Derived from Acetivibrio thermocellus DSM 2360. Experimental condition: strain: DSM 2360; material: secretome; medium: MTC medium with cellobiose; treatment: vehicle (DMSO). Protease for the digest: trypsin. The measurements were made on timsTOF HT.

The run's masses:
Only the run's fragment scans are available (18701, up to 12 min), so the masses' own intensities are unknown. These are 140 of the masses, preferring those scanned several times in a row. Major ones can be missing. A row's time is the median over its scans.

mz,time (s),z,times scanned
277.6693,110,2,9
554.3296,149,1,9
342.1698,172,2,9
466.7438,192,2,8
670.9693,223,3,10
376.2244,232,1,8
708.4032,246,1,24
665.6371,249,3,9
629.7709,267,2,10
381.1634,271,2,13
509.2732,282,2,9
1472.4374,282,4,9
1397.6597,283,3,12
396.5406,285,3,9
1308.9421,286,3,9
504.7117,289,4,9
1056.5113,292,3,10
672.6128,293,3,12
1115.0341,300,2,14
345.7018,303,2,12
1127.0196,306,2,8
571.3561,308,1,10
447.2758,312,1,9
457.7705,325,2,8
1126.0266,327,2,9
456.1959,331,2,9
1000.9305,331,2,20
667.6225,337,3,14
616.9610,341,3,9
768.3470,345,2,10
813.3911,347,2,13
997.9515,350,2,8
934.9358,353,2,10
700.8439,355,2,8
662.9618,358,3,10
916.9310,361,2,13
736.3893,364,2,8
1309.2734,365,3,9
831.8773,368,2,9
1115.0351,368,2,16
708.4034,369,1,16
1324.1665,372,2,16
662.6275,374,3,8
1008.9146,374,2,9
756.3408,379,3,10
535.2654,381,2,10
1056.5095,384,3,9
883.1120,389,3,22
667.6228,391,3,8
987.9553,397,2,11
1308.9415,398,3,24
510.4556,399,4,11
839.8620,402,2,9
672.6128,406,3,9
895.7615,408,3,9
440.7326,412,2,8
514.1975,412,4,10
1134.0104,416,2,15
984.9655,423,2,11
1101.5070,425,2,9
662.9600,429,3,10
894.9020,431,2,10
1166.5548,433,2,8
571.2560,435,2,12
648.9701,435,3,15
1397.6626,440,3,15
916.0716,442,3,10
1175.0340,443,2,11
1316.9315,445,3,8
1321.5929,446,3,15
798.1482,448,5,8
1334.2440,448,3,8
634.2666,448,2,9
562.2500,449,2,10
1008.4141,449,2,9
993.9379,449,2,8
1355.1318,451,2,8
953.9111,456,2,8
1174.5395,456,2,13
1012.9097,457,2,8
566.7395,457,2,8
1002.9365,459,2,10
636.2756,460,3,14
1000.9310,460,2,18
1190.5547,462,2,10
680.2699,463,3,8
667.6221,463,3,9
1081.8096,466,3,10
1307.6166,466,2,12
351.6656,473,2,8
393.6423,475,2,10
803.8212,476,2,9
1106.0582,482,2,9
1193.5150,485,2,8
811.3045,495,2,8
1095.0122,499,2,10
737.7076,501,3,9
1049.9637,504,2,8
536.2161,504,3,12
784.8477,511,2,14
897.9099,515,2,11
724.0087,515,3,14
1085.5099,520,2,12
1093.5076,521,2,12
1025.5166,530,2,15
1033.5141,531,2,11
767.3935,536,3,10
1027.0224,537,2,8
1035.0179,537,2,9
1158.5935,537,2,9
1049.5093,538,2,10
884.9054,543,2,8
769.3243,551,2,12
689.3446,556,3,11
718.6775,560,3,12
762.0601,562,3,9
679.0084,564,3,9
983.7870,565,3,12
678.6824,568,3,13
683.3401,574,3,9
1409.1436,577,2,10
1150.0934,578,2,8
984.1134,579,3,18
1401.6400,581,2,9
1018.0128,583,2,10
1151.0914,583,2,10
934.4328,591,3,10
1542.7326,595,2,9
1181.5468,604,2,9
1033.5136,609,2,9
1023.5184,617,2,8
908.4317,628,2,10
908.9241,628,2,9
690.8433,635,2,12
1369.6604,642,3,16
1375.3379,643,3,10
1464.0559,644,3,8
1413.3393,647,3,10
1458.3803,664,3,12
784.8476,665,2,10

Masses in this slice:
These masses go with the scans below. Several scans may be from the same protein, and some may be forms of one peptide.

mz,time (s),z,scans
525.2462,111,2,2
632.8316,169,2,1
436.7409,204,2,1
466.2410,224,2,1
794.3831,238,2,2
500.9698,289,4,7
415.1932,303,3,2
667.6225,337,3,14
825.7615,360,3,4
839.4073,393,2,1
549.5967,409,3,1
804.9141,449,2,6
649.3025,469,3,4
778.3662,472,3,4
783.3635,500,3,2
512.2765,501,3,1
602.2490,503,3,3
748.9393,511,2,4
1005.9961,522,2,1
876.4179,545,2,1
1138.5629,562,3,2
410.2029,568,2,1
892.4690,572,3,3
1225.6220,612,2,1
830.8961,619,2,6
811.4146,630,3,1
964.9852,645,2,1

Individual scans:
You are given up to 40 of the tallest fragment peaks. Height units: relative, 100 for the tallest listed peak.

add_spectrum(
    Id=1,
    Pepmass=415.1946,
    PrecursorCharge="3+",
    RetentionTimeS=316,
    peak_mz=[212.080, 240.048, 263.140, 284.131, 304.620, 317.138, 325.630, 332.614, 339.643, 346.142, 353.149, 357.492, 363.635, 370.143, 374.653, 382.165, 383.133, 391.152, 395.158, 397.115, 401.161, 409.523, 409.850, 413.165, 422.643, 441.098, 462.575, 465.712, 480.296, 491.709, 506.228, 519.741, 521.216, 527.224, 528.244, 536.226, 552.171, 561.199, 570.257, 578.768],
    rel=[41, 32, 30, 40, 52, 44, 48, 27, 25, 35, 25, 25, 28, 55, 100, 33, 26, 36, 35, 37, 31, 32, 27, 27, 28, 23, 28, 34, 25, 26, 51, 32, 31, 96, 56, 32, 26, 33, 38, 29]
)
Peak labels: none made
Peptide candidates: no reliable match

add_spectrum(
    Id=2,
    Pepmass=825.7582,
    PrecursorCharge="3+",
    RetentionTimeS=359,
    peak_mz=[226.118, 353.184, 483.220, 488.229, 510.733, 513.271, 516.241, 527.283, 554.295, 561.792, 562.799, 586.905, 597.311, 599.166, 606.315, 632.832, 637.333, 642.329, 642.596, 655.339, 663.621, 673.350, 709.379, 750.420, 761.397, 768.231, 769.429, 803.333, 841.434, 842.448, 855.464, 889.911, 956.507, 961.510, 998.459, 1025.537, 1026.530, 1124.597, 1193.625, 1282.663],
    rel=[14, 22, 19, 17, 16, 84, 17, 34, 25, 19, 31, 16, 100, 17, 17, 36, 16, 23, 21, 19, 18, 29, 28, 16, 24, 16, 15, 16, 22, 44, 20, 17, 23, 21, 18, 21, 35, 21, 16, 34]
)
Peak labels:
mz,ion
673.350,y6+
841.434,y8+
1025.537,y10+
513.271,y10++
1193.625,y12+
597.311,y12++
632.832,y13++
961.510,y20++
554.295,b6+
655.339,b7+
855.464,b9+
956.507,b10+
1282.663,b14+
488.229,y4-NH3+
637.333,b7-H2O+
750.420,b8-H2O+
226.118,int. PQ
353.184,int. PAPS
Peptide candidates:
1) ASAPQVTLSTPSAAPAPSPAPAQETK, probability 90%

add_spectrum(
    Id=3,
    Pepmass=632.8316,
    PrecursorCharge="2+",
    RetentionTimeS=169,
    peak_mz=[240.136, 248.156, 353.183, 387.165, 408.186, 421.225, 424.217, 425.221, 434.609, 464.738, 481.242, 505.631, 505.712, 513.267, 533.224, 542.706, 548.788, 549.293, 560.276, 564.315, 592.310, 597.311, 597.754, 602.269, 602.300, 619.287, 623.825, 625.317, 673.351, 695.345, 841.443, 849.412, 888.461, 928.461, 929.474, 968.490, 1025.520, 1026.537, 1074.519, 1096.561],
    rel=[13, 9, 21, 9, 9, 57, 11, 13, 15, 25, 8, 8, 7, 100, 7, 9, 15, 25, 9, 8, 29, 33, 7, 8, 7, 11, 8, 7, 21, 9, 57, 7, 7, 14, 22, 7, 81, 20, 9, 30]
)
Compared with scan 2, the neutral mass is about 1210.60 Da lighter. Shared peaks include that scan's y6+, y8+, y10+, y10++ and y12++.
Peak labels:
mz,ion
248.156,y2+
673.351,y6+
841.443,y8+
421.225,y8++
928.461,y9+
464.738,y9++
1025.520,y10+
513.267,y10++
1096.561,y11+
548.788,y11++
597.311,y12++
240.136,b3+
424.217,b5+
592.310,b7+
888.461,b10+
564.315,a7+
623.825,p-H2O++
353.183,int. PAPS
Peptide candidates:
1) APAPSPAPAQETK, probability 99%

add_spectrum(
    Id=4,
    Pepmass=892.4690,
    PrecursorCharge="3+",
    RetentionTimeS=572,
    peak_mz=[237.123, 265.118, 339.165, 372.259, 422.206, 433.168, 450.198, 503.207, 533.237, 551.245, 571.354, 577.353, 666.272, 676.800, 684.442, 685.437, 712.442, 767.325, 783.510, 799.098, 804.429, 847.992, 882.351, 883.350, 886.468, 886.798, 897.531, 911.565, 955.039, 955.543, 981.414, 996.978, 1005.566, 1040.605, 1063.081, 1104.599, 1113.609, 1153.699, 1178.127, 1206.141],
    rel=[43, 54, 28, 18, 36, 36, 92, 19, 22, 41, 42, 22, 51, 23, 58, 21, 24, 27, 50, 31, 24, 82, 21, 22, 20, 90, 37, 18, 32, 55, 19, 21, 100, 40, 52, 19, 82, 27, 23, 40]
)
Peak labels:
mz,ion
372.259,y3+
571.354,y5+
684.442,y6+
783.510,y7+
911.565,y8+
1040.605,y9+
1153.699,y10+
577.353,y10++
847.992,y16++
897.531,y17++
955.039,y18++
1005.566,y19++
1063.081,y20++
1113.609,y21++
1206.141,y23++
804.429,y23+++
265.118,b2+
450.198,b4+
551.245,b5+
666.272,b6+
767.325,b7+
882.351,b8+
981.414,b9+
1104.599,y21-H2O++
433.168,b4-NH3+
533.237,b5-H2O+
237.123,a2+
422.206,a4+
886.468,p-H2O+++
886.798,p-NH3+++
883.350,b8+ isotope
955.543,y18++ isotope
Peptide candidates:
1) YTGQTDTDVSGQVAVLEQVIAQKPK, probability 99%

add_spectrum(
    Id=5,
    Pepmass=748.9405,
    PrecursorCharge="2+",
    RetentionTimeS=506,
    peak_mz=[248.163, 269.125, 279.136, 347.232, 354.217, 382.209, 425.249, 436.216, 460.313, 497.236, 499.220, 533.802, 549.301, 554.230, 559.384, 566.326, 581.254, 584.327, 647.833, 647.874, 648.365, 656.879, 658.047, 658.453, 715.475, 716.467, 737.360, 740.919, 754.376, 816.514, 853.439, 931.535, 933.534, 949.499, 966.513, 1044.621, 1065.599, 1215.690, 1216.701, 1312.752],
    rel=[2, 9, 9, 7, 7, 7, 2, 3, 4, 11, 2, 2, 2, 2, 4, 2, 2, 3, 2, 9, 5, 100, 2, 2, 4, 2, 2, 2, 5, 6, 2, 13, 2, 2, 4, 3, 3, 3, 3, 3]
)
Peak labels:
mz,ion
248.163,y2+
347.232,y3+
460.313,y4+
559.384,y5+
658.453,y6+
715.475,y7+
816.514,y8+
931.535,y9+
1044.621,y10+
1215.690,y12+
1312.752,y13+
656.879,y13++
566.326,b6+
647.874,y13-H2O++
648.365,y13-NH3++
436.216,b5-NH3+
549.301,b6-NH3+
269.125,int. PGN
382.209,int. LPGN
497.236,int. PGNLD
1216.701,y12+ isotope
Peptide candidates:
1) ALPGNLDTGVVIVTK, probability 99%

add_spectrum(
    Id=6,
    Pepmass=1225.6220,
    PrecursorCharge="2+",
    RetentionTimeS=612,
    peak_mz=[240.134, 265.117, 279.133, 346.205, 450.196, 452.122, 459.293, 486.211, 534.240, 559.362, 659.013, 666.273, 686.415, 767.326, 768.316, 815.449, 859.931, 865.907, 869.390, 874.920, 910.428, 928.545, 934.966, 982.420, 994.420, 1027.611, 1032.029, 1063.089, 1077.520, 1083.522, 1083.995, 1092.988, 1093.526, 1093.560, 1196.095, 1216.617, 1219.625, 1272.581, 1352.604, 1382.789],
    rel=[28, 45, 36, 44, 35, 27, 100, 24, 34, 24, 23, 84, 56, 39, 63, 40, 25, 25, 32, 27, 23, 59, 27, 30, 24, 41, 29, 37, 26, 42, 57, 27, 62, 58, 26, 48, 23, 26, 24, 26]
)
Against scan 4, this peptide measures about 225.16 Da lighter. The peaks in common include scan 4's b2+, b4+, b6+ and b7+. Shifted by that mass: scan 4's y5+ to 346.205 (y3+ here), y6+ to 459.293 (y4+ here), y8+ to 686.415 (y6+ here), y9+ to 815.449 (y7+ here), y10+ to 928.545 (y8+ here).
Peak labels:
mz,ion
346.205,y3+
459.293,y4+
686.415,y6+
815.449,y7+
928.545,y8+
1027.611,y9+
1382.789,y13+
1093.560,y21++
265.117,b2+
450.196,b4+
666.273,b6+
767.326,b7+
1352.604,b13+
1216.617,p-H2O++
Peptide candidates:
1) YTGQTDTDVSGQVAVLEQVIAQK, probability 99%

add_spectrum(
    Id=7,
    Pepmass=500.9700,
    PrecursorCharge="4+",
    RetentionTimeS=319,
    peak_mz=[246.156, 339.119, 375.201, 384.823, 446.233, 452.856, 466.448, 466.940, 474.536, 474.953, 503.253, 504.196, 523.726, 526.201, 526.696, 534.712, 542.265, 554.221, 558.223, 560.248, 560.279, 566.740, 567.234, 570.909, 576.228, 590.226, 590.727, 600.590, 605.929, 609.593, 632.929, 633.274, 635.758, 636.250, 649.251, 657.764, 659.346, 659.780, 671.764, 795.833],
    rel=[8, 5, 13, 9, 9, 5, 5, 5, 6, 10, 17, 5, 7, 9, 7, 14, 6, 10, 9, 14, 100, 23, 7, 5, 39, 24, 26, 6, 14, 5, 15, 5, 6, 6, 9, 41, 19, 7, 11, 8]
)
Peak labels: none made
Peptide candidates: no confident match

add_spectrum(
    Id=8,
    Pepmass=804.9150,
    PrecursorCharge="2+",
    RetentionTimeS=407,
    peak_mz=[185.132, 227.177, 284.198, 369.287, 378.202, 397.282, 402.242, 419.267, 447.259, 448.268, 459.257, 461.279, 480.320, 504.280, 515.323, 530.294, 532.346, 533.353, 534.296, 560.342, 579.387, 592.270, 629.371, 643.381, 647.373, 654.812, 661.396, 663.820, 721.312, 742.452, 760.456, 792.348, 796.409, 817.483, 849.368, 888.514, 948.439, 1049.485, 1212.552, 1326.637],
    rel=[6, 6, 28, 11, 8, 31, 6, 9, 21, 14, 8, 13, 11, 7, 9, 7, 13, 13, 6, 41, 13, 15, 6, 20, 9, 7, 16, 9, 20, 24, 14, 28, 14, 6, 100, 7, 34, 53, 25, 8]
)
Peak labels:
mz,ion
592.270,y5+
721.312,y6+
792.348,y7+
849.368,y8+
948.439,y9+
1049.485,y10+
1212.552,y11+
185.132,b2+
284.198,b3+
397.282,b4+
560.342,b5+
661.396,b6+
760.456,b7+
817.483,b8+
888.514,b9+
654.812,y12-NH3++
643.381,b6-H2O+
742.452,b7-H2O+
369.287,a4+
532.346,a5+
796.409,p-NH3++
378.202,int. LYT
447.259,int. AVLY
Peptide candidates:
1) IAVLYTVGAENSESR, probability 99%

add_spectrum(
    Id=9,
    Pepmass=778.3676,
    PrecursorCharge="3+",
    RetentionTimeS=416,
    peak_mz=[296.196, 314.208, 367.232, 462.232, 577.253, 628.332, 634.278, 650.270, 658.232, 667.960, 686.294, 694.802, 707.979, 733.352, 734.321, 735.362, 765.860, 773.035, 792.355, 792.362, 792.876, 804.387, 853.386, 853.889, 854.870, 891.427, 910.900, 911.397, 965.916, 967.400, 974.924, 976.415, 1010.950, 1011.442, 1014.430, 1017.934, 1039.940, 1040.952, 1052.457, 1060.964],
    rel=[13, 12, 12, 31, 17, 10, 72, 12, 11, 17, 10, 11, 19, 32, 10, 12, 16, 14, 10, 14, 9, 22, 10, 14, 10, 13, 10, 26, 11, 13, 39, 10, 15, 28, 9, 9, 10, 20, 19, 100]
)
Peak labels: none made
Peptide candidates: none found

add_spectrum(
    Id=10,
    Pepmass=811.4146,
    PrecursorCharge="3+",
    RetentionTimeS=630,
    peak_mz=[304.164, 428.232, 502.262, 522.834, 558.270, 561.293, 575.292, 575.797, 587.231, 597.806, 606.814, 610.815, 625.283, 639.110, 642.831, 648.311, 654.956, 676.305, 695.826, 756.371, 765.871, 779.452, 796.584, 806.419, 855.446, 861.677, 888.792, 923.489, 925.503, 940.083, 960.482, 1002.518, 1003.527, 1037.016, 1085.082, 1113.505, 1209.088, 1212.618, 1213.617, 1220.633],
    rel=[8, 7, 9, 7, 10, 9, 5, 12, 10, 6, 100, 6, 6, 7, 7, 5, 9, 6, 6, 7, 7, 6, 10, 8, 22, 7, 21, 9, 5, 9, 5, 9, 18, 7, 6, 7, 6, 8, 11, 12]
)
Peak labels:
mz,ion
304.164,y2+
561.293,y5+
1212.618,y11+
606.814,y11++
855.446,b8+
1002.518,b9+
1220.633,b11+
597.806,y11-H2O++
625.283,b6-H2O+
1213.617,y11+ isotope
Peptide candidates:
1) VPEDTTVLFFAPPTQDLSVAER, probability 60%
2) anything else, probability 40%

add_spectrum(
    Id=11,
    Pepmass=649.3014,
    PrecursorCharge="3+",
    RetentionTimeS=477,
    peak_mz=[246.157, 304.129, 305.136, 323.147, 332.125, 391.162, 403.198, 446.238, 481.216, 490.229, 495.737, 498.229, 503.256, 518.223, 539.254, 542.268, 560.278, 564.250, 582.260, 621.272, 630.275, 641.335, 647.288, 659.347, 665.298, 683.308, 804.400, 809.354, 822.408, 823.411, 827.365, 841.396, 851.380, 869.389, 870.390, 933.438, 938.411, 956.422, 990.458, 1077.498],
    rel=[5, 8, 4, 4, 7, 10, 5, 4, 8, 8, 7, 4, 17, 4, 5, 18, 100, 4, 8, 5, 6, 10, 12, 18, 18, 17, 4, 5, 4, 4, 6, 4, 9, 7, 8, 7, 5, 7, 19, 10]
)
Peak labels:
mz,ion
246.157,y2+
446.238,y4+
503.256,y5+
560.278,y6+
659.347,y7+
822.408,y8+
933.438,y9+
990.458,y10+
495.737,y10++
1077.498,y11+
539.254,y11++
323.147,b3+
481.216,b5+
582.260,b6+
683.308,b7+
869.389,b8+
956.422,b9+
542.268,y6-H2O+
641.335,y7-H2O+
804.400,y8-H2O+
403.198,y8-NH3++
305.136,b3-H2O+
564.250,b6-H2O+
665.298,b7-H2O+
851.380,b8-H2O+
938.411,b9-H2O+
841.396,a8+
332.125,int. GQ(-nh3)Y
Peptide candidates:
1) NAHSATTWSGQ(-nh3)YVGGAEAR, probability 75%
2) anything else, probability 25%

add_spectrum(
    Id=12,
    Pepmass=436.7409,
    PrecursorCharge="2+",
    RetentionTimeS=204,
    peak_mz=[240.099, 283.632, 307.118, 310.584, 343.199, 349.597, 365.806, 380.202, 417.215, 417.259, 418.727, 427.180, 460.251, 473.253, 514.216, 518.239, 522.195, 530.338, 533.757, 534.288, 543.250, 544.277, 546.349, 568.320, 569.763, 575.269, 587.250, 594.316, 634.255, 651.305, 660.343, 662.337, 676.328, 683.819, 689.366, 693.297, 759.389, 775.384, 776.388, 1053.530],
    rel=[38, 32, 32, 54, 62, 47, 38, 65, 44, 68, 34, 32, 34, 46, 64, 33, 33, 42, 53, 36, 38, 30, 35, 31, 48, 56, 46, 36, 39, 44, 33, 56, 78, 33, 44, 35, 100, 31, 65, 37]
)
Peak labels:
mz,ion
662.337,y6+
759.389,y7+
380.202,y7++
Peptide candidates:
1) LPESAEVK, probability 90%

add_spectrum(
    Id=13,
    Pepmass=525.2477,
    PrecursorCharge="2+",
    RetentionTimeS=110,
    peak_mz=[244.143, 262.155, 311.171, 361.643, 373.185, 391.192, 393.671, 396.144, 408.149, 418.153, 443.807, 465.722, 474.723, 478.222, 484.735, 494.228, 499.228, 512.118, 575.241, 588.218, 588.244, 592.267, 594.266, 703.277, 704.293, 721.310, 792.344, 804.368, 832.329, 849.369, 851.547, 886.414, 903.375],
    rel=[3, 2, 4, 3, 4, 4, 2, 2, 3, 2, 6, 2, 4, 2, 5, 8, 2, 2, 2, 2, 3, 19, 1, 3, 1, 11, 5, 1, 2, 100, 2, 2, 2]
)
Against scan 8, the neutral mass is about 559.33 Da lighter. The peaks in common include scan 8's y5+, y6+, y7+ and y8+.
Peak labels:
mz,ion
262.155,y2+
391.192,y3+
478.222,y4+
592.267,y5+
721.310,y6+
792.344,y7+
849.369,y8+
474.723,y9++
244.143,y2-H2O+
373.185,y3-H2O+
575.241,y5-NH3+
465.722,y9-H2O++
311.171,b4-H2O+
418.153,int. NSES
Peptide candidates:
1) TVGAENSESR, probability 99%

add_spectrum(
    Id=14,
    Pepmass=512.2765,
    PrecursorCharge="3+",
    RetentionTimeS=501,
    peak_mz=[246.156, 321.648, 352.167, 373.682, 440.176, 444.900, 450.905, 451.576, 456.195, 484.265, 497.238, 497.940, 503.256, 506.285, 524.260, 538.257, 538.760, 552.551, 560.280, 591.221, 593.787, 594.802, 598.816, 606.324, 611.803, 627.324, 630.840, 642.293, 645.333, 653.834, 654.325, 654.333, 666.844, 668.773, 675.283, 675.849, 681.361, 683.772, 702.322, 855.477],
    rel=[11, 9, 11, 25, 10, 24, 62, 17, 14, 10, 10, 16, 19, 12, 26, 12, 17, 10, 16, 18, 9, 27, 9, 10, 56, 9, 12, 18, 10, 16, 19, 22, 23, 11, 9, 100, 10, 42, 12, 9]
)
Peak labels:
mz,ion
598.816,y11++
627.324,y12++
675.849,y13++
450.905,y13+++
666.844,y13-H2O++
Peptide candidates:
1) ALPGNLDTGVVIVTK with a calcium ion in place of two protons (+37.947 Da); the site is not settled, probability 40%
2) anything else, probability 60%

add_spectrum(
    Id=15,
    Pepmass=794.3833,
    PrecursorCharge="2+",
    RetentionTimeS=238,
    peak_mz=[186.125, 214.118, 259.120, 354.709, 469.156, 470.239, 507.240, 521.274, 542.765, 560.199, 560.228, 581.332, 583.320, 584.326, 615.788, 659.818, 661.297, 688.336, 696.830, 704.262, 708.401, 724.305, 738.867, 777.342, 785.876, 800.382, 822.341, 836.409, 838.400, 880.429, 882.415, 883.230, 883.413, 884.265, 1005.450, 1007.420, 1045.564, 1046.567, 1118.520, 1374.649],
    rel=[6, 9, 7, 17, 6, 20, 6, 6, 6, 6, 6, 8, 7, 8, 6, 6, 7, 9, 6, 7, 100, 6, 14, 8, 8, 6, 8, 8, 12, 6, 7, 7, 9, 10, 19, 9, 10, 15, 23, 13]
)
Peak labels:
mz,ion
1005.450,y9+
1118.520,y10+
1374.649,y13+
214.118,b2+
470.239,b5+
583.320,b6+
186.125,a2+
785.876,p-NH3++
Peptide candidates:
1) NVGAQLQTDQAEADK, probability 60%
2) anything else, probability 40%

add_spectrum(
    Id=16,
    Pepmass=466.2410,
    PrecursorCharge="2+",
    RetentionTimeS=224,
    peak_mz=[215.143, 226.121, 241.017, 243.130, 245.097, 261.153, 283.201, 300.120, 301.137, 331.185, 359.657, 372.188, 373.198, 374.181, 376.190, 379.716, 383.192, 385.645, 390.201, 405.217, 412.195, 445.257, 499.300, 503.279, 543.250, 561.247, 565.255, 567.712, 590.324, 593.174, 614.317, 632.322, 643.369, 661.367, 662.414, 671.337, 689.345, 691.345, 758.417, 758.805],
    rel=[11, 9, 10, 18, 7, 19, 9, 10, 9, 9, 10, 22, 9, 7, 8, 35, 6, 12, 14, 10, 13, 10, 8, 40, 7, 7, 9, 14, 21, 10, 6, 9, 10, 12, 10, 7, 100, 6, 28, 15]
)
Peak labels: none made
Peptide candidates: unknown

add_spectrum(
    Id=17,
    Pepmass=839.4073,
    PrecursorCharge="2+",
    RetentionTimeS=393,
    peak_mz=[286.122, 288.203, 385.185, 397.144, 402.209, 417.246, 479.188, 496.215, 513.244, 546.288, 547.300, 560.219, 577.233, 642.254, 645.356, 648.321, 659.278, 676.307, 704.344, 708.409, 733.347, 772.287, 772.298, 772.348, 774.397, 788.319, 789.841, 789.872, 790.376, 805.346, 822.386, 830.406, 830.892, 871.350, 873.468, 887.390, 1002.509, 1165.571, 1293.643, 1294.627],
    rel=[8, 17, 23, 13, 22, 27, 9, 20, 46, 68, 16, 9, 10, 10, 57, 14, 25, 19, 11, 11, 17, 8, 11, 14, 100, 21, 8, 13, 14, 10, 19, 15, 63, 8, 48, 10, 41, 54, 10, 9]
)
Peak labels:
mz,ion
288.203,y2+
417.246,y3+
546.288,y4+
645.356,y5+
774.397,y6+
873.468,y7+
1002.509,y8+
1165.571,y9+
1293.643,y10+
704.344,y11++
789.872,y13++
385.185,b4+
513.244,b5+
676.307,b6+
805.346,b7+
496.215,b5-NH3+
659.278,b6-NH3+
788.319,b7-NH3+
887.390,b8-NH3+
830.406,p-H2O++
830.892,p-NH3++
790.376,y13++ isotope
Peptide candidates:
1) VNGNQYEVEVEEIR, probability 99%

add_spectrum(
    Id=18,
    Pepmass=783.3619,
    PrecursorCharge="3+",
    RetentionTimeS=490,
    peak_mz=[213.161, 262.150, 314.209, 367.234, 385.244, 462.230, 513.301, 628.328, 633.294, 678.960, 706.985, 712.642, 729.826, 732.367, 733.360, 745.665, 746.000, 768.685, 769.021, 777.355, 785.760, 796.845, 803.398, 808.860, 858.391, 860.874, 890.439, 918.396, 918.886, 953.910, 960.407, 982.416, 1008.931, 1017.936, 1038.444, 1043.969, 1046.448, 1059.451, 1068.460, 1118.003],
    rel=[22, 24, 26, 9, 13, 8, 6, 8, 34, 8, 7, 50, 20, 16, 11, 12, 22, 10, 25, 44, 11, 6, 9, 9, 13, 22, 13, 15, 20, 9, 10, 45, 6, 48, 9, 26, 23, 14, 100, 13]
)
Peak labels: none made
Peptide candidates: not identified

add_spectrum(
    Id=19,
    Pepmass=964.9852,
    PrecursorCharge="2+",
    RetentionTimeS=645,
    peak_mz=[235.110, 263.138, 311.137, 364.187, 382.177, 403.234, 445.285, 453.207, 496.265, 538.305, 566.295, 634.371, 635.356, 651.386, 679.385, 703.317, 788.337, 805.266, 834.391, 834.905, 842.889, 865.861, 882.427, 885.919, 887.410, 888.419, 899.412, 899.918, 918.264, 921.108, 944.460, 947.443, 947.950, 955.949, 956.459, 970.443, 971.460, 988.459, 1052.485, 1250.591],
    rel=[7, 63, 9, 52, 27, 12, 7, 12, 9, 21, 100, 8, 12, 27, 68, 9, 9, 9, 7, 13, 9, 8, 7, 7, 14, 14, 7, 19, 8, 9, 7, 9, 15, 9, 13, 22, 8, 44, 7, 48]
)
Peak labels:
mz,ion
263.138,y2+
364.187,y3+
1052.485,y11+
1250.591,y13+
235.110,b2+
382.177,b3+
566.295,b5+
679.385,b6+
947.443,y10-H2O+
538.305,a5+
651.386,a6+
956.459,p-NH3++
311.137,int. YF
Peptide candidates:
1) AYFIAIPTSAGTGSEVTPF, probability 90%

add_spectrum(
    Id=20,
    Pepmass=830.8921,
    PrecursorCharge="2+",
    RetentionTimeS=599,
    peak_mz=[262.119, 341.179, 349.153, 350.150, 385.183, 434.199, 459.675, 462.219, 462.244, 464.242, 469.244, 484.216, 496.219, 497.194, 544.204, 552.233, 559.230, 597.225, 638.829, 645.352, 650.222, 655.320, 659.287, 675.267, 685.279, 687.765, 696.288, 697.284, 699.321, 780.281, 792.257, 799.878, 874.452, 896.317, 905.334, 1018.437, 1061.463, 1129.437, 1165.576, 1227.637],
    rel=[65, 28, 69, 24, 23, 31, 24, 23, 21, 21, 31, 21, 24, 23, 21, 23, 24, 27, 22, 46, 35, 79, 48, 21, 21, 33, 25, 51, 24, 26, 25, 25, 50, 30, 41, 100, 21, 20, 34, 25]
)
Peak labels: none made
Peptide candidates: no reliable match

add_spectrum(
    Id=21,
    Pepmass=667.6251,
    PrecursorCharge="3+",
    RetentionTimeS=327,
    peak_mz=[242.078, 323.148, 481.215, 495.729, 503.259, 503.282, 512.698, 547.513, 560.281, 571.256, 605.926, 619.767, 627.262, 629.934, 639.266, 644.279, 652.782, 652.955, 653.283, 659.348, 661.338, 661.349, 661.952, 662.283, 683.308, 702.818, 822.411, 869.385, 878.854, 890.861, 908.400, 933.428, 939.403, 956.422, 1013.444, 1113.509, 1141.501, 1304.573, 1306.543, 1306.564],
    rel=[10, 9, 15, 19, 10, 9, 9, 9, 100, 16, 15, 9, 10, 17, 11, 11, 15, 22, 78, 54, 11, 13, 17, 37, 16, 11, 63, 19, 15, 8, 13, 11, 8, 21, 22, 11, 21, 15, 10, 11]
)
Peak labels: none made
Peptide candidates: no reliable match

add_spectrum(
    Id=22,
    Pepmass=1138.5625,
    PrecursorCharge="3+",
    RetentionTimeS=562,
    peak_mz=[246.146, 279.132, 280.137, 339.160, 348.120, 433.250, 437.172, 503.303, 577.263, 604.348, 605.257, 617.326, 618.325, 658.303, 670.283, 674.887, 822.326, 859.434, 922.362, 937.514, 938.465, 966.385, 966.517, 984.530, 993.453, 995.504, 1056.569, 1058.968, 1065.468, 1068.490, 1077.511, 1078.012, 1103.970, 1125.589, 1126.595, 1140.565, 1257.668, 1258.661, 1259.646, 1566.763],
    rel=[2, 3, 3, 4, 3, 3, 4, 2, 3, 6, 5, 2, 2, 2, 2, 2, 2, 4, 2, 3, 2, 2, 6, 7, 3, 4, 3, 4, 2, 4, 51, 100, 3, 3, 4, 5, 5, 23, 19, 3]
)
Peak labels: none made
Peptide candidates: unassigned

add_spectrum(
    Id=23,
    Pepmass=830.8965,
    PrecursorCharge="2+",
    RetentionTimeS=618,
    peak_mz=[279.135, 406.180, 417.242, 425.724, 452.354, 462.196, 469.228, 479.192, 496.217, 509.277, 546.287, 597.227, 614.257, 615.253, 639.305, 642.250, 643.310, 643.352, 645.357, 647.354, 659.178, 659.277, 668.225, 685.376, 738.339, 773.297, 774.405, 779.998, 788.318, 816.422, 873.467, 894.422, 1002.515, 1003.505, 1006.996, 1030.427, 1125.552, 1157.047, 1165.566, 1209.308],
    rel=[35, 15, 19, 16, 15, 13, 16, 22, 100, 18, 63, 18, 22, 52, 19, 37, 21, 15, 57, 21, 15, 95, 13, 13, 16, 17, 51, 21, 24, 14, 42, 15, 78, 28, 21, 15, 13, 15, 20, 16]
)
Peak labels:
mz,ion
417.242,y3+
546.287,y4+
645.357,y5+
774.405,y6+
873.467,y7+
1002.515,y8+
1165.566,y9+
496.217,b5+
659.277,b6+
788.318,b7+
479.192,b5-NH3+
642.250,b6-NH3+
Peptide candidates:
1) VN(-nh3)GNQYEVEVEEIR, probability 25%
2) VNGN(-nh3)QYEVEVEEIR, probability 25%
3) VNGNQ(-nh3)YEVEVEEIR, probability 20%
4) anything else, probability 30%

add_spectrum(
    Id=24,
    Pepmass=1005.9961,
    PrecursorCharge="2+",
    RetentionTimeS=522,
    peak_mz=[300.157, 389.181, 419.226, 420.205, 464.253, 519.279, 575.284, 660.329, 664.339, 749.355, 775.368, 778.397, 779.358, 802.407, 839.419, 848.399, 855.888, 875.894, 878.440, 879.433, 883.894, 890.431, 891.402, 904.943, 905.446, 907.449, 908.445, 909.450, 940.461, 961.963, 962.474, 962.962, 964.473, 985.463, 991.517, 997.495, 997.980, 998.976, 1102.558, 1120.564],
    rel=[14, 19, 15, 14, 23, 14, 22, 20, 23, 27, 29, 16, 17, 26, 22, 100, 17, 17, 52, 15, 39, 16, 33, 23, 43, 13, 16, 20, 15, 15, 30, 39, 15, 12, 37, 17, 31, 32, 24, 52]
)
Peak labels: none made
Peptide candidates: no peptide assigned

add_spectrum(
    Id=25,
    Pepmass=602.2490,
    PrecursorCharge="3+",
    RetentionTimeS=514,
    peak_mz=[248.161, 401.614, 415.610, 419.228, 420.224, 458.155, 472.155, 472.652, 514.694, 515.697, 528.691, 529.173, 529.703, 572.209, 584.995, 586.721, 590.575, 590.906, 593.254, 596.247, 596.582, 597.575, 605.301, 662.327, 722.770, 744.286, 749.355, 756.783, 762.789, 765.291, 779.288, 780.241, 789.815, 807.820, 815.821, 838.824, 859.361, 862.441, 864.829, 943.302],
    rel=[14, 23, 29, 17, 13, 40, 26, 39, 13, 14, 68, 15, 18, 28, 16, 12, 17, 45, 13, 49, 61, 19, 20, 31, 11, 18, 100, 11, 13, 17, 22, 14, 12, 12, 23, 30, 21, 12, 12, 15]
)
Peak labels: none made
Peptide candidates: none found

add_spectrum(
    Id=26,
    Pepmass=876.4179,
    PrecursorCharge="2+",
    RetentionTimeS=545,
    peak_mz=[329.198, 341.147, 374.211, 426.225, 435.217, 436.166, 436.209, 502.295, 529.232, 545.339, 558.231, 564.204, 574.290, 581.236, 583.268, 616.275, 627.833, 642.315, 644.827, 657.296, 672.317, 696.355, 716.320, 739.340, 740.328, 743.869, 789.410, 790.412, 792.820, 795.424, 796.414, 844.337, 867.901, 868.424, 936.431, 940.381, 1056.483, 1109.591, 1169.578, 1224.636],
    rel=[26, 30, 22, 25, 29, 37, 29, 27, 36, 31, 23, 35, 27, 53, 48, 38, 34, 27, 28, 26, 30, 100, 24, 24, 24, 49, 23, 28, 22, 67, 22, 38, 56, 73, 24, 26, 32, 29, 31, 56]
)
Peak labels:
mz,ion
436.209,y4+
583.268,y5+
696.355,y6+
795.424,y7+
1109.591,y10+
844.337,b8+
1056.483,b10+
1169.578,b11+
940.381,b9-NH3+
867.901,p-NH3++
Peptide candidates:
1) YAFM(ox)GGSNLVIFN(deam)SSK, probability 50%
2) anything else, probability 50%

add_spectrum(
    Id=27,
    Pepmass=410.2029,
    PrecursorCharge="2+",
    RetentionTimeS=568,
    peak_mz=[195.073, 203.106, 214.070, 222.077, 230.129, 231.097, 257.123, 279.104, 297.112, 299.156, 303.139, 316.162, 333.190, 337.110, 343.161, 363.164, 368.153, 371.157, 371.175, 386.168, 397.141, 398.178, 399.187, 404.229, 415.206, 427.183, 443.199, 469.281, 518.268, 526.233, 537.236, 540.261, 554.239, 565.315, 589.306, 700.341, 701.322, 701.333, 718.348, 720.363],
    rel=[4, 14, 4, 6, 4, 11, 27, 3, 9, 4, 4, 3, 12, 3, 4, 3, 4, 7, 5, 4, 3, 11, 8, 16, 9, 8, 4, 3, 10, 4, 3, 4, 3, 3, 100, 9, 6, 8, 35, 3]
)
Peak labels:
mz,ion
333.190,y2+
404.229,y3+
518.268,y4+
589.306,y5+
718.348,y6+
231.097,b2+
316.162,y2-NH3+
700.341,y6-H2O+
701.322,y6-NH3+
257.123,int. ANA
386.168,int. EANA
443.199,int. ANAW
Peptide candidates:
1) TEANAWK, probability 99%

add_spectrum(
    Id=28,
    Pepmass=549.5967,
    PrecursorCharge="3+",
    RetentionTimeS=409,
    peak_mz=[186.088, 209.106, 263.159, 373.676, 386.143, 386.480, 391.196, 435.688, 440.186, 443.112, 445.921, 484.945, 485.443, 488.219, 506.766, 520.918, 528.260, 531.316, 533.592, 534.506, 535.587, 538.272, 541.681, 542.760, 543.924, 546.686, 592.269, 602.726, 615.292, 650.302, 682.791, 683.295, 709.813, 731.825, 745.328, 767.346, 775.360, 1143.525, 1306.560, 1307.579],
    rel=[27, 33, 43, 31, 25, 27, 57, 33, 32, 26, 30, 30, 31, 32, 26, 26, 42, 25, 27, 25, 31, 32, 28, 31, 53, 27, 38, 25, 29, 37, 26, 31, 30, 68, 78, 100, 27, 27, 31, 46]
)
Peak labels:
mz,ion
391.196,y3+
592.269,y5+
731.825,y13++
488.219,y13+++
767.346,y14++
543.924,p-NH3+++
Peptide candidates:
1) IAVLYTVGAENSESR with a calcium ion in place of two protons (+37.947 Da); the site is not settled, probability 30%
2) anything else, probability 70%

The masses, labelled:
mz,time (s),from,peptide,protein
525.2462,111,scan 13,TVGAENSESR,Periplasmic binding protein/LacI transcriptional regulator (A3DCF2)
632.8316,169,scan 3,APAPSPAPAQETK,Biotin/lipoyl attachment domain-containing protein (A3DDA6)
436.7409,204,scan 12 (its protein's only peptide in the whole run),LPESAEVK,Zinc-ribbon domain-containing protein (A3DIL2) (rests on one peptide)
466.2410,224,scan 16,not assigned,-
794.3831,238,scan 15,NVGAQLQTDQAEADK (uncertain),"floA, if the peptide is right"
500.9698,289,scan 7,not assigned,-
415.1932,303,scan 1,not assigned,-
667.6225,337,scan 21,not assigned,-
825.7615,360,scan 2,ASAPQVTLSTPSAAPAPSPAPAQETK,Biotin/lipoyl attachment domain-containing protein (A3DDA6)
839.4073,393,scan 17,VNGNQYEVEVEEIR,Biotin/lipoyl attachment domain-containing protein (A3DDA6)
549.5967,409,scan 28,"IAVLYTVGAENSESR and a calcium ion in place of two protons (+37.947 Da), position not fixed by the fragments (only a guess)","Periplasmic binding protein/LacI transcriptional regulator (A3DCF2), if the peptide is right"
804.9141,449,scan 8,IAVLYTVGAENSESR,Periplasmic binding protein/LacI transcriptional regulator (A3DCF2)
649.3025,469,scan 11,NAHSATTWSGQ(-nh3)YVGGAEAR (uncertain),"Streptavidin (P22629) of Streptomyces avidinii, a contaminant, if the peptide is right"
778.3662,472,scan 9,not assigned,-
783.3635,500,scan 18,not assigned,-
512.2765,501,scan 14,ALPGNLDTGVVIVTK + a calcium ion in place of two protons (+37.947 Da) (site open) (only a guess),"Periplasmic binding protein/LacI transcriptional regulator (A3DCF2), if the peptide is right"
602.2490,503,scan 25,not assigned,-
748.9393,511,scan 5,ALPGNLDTGVVIVTK,Periplasmic binding protein/LacI transcriptional regulator (A3DCF2)
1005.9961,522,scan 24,not assigned,-
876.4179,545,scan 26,YAFM(ox)GGSNLVIFN(deam)SSK (only a guess),"Extracellular solute-binding protein family 1 (A3DE73), if the peptide is right"
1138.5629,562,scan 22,not assigned,-
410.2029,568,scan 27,TEANAWK,"Streptavidin (P22629) of Streptomyces avidinii, a contaminant"
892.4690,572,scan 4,YTGQTDTDVSGQVAVLEQVIAQKPK,Periplasmic binding protein/LacI transcriptional regulator (A3DCF2)
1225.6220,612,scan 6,YTGQTDTDVSGQVAVLEQVIAQK,Periplasmic binding protein/LacI transcriptional regulator (A3DCF2)
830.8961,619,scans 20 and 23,VN(-nh3)GNQYEVEVEEIR (only a guess),"Biotin/lipoyl attachment domain-containing protein (A3DDA6), if the peptide is right"
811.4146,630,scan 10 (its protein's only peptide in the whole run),VPEDTTVLFFAPPTQDLSVAER (uncertain),"ABC-type uncharacterized transport system (A3DIX8), if the peptide is right (rests on one peptide)"
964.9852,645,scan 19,AYFIAIPTSAGTGSEVTPF,Aldehyde-alcohol dehydrogenase (A3DCI2)

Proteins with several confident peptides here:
- Scans 2, 3 and 17: 3 peptides of Biotin/lipoyl attachment domain-containing protein (Cthe_0700, A3DDA6). These scans cover residues 8-21 and 24-49 of its 132 residues. Scan 23 may belong here too.
- Scans 4, 5, 6, 8 and 13: 5 peptides of Periplasmic binding protein/LacI transcriptional regulator (Cthe_0393, A3DCF2). These scans cover residues 74-98, 165-179 and 297-311 of its 321 residues. Scans 14 and 28 may belong here too.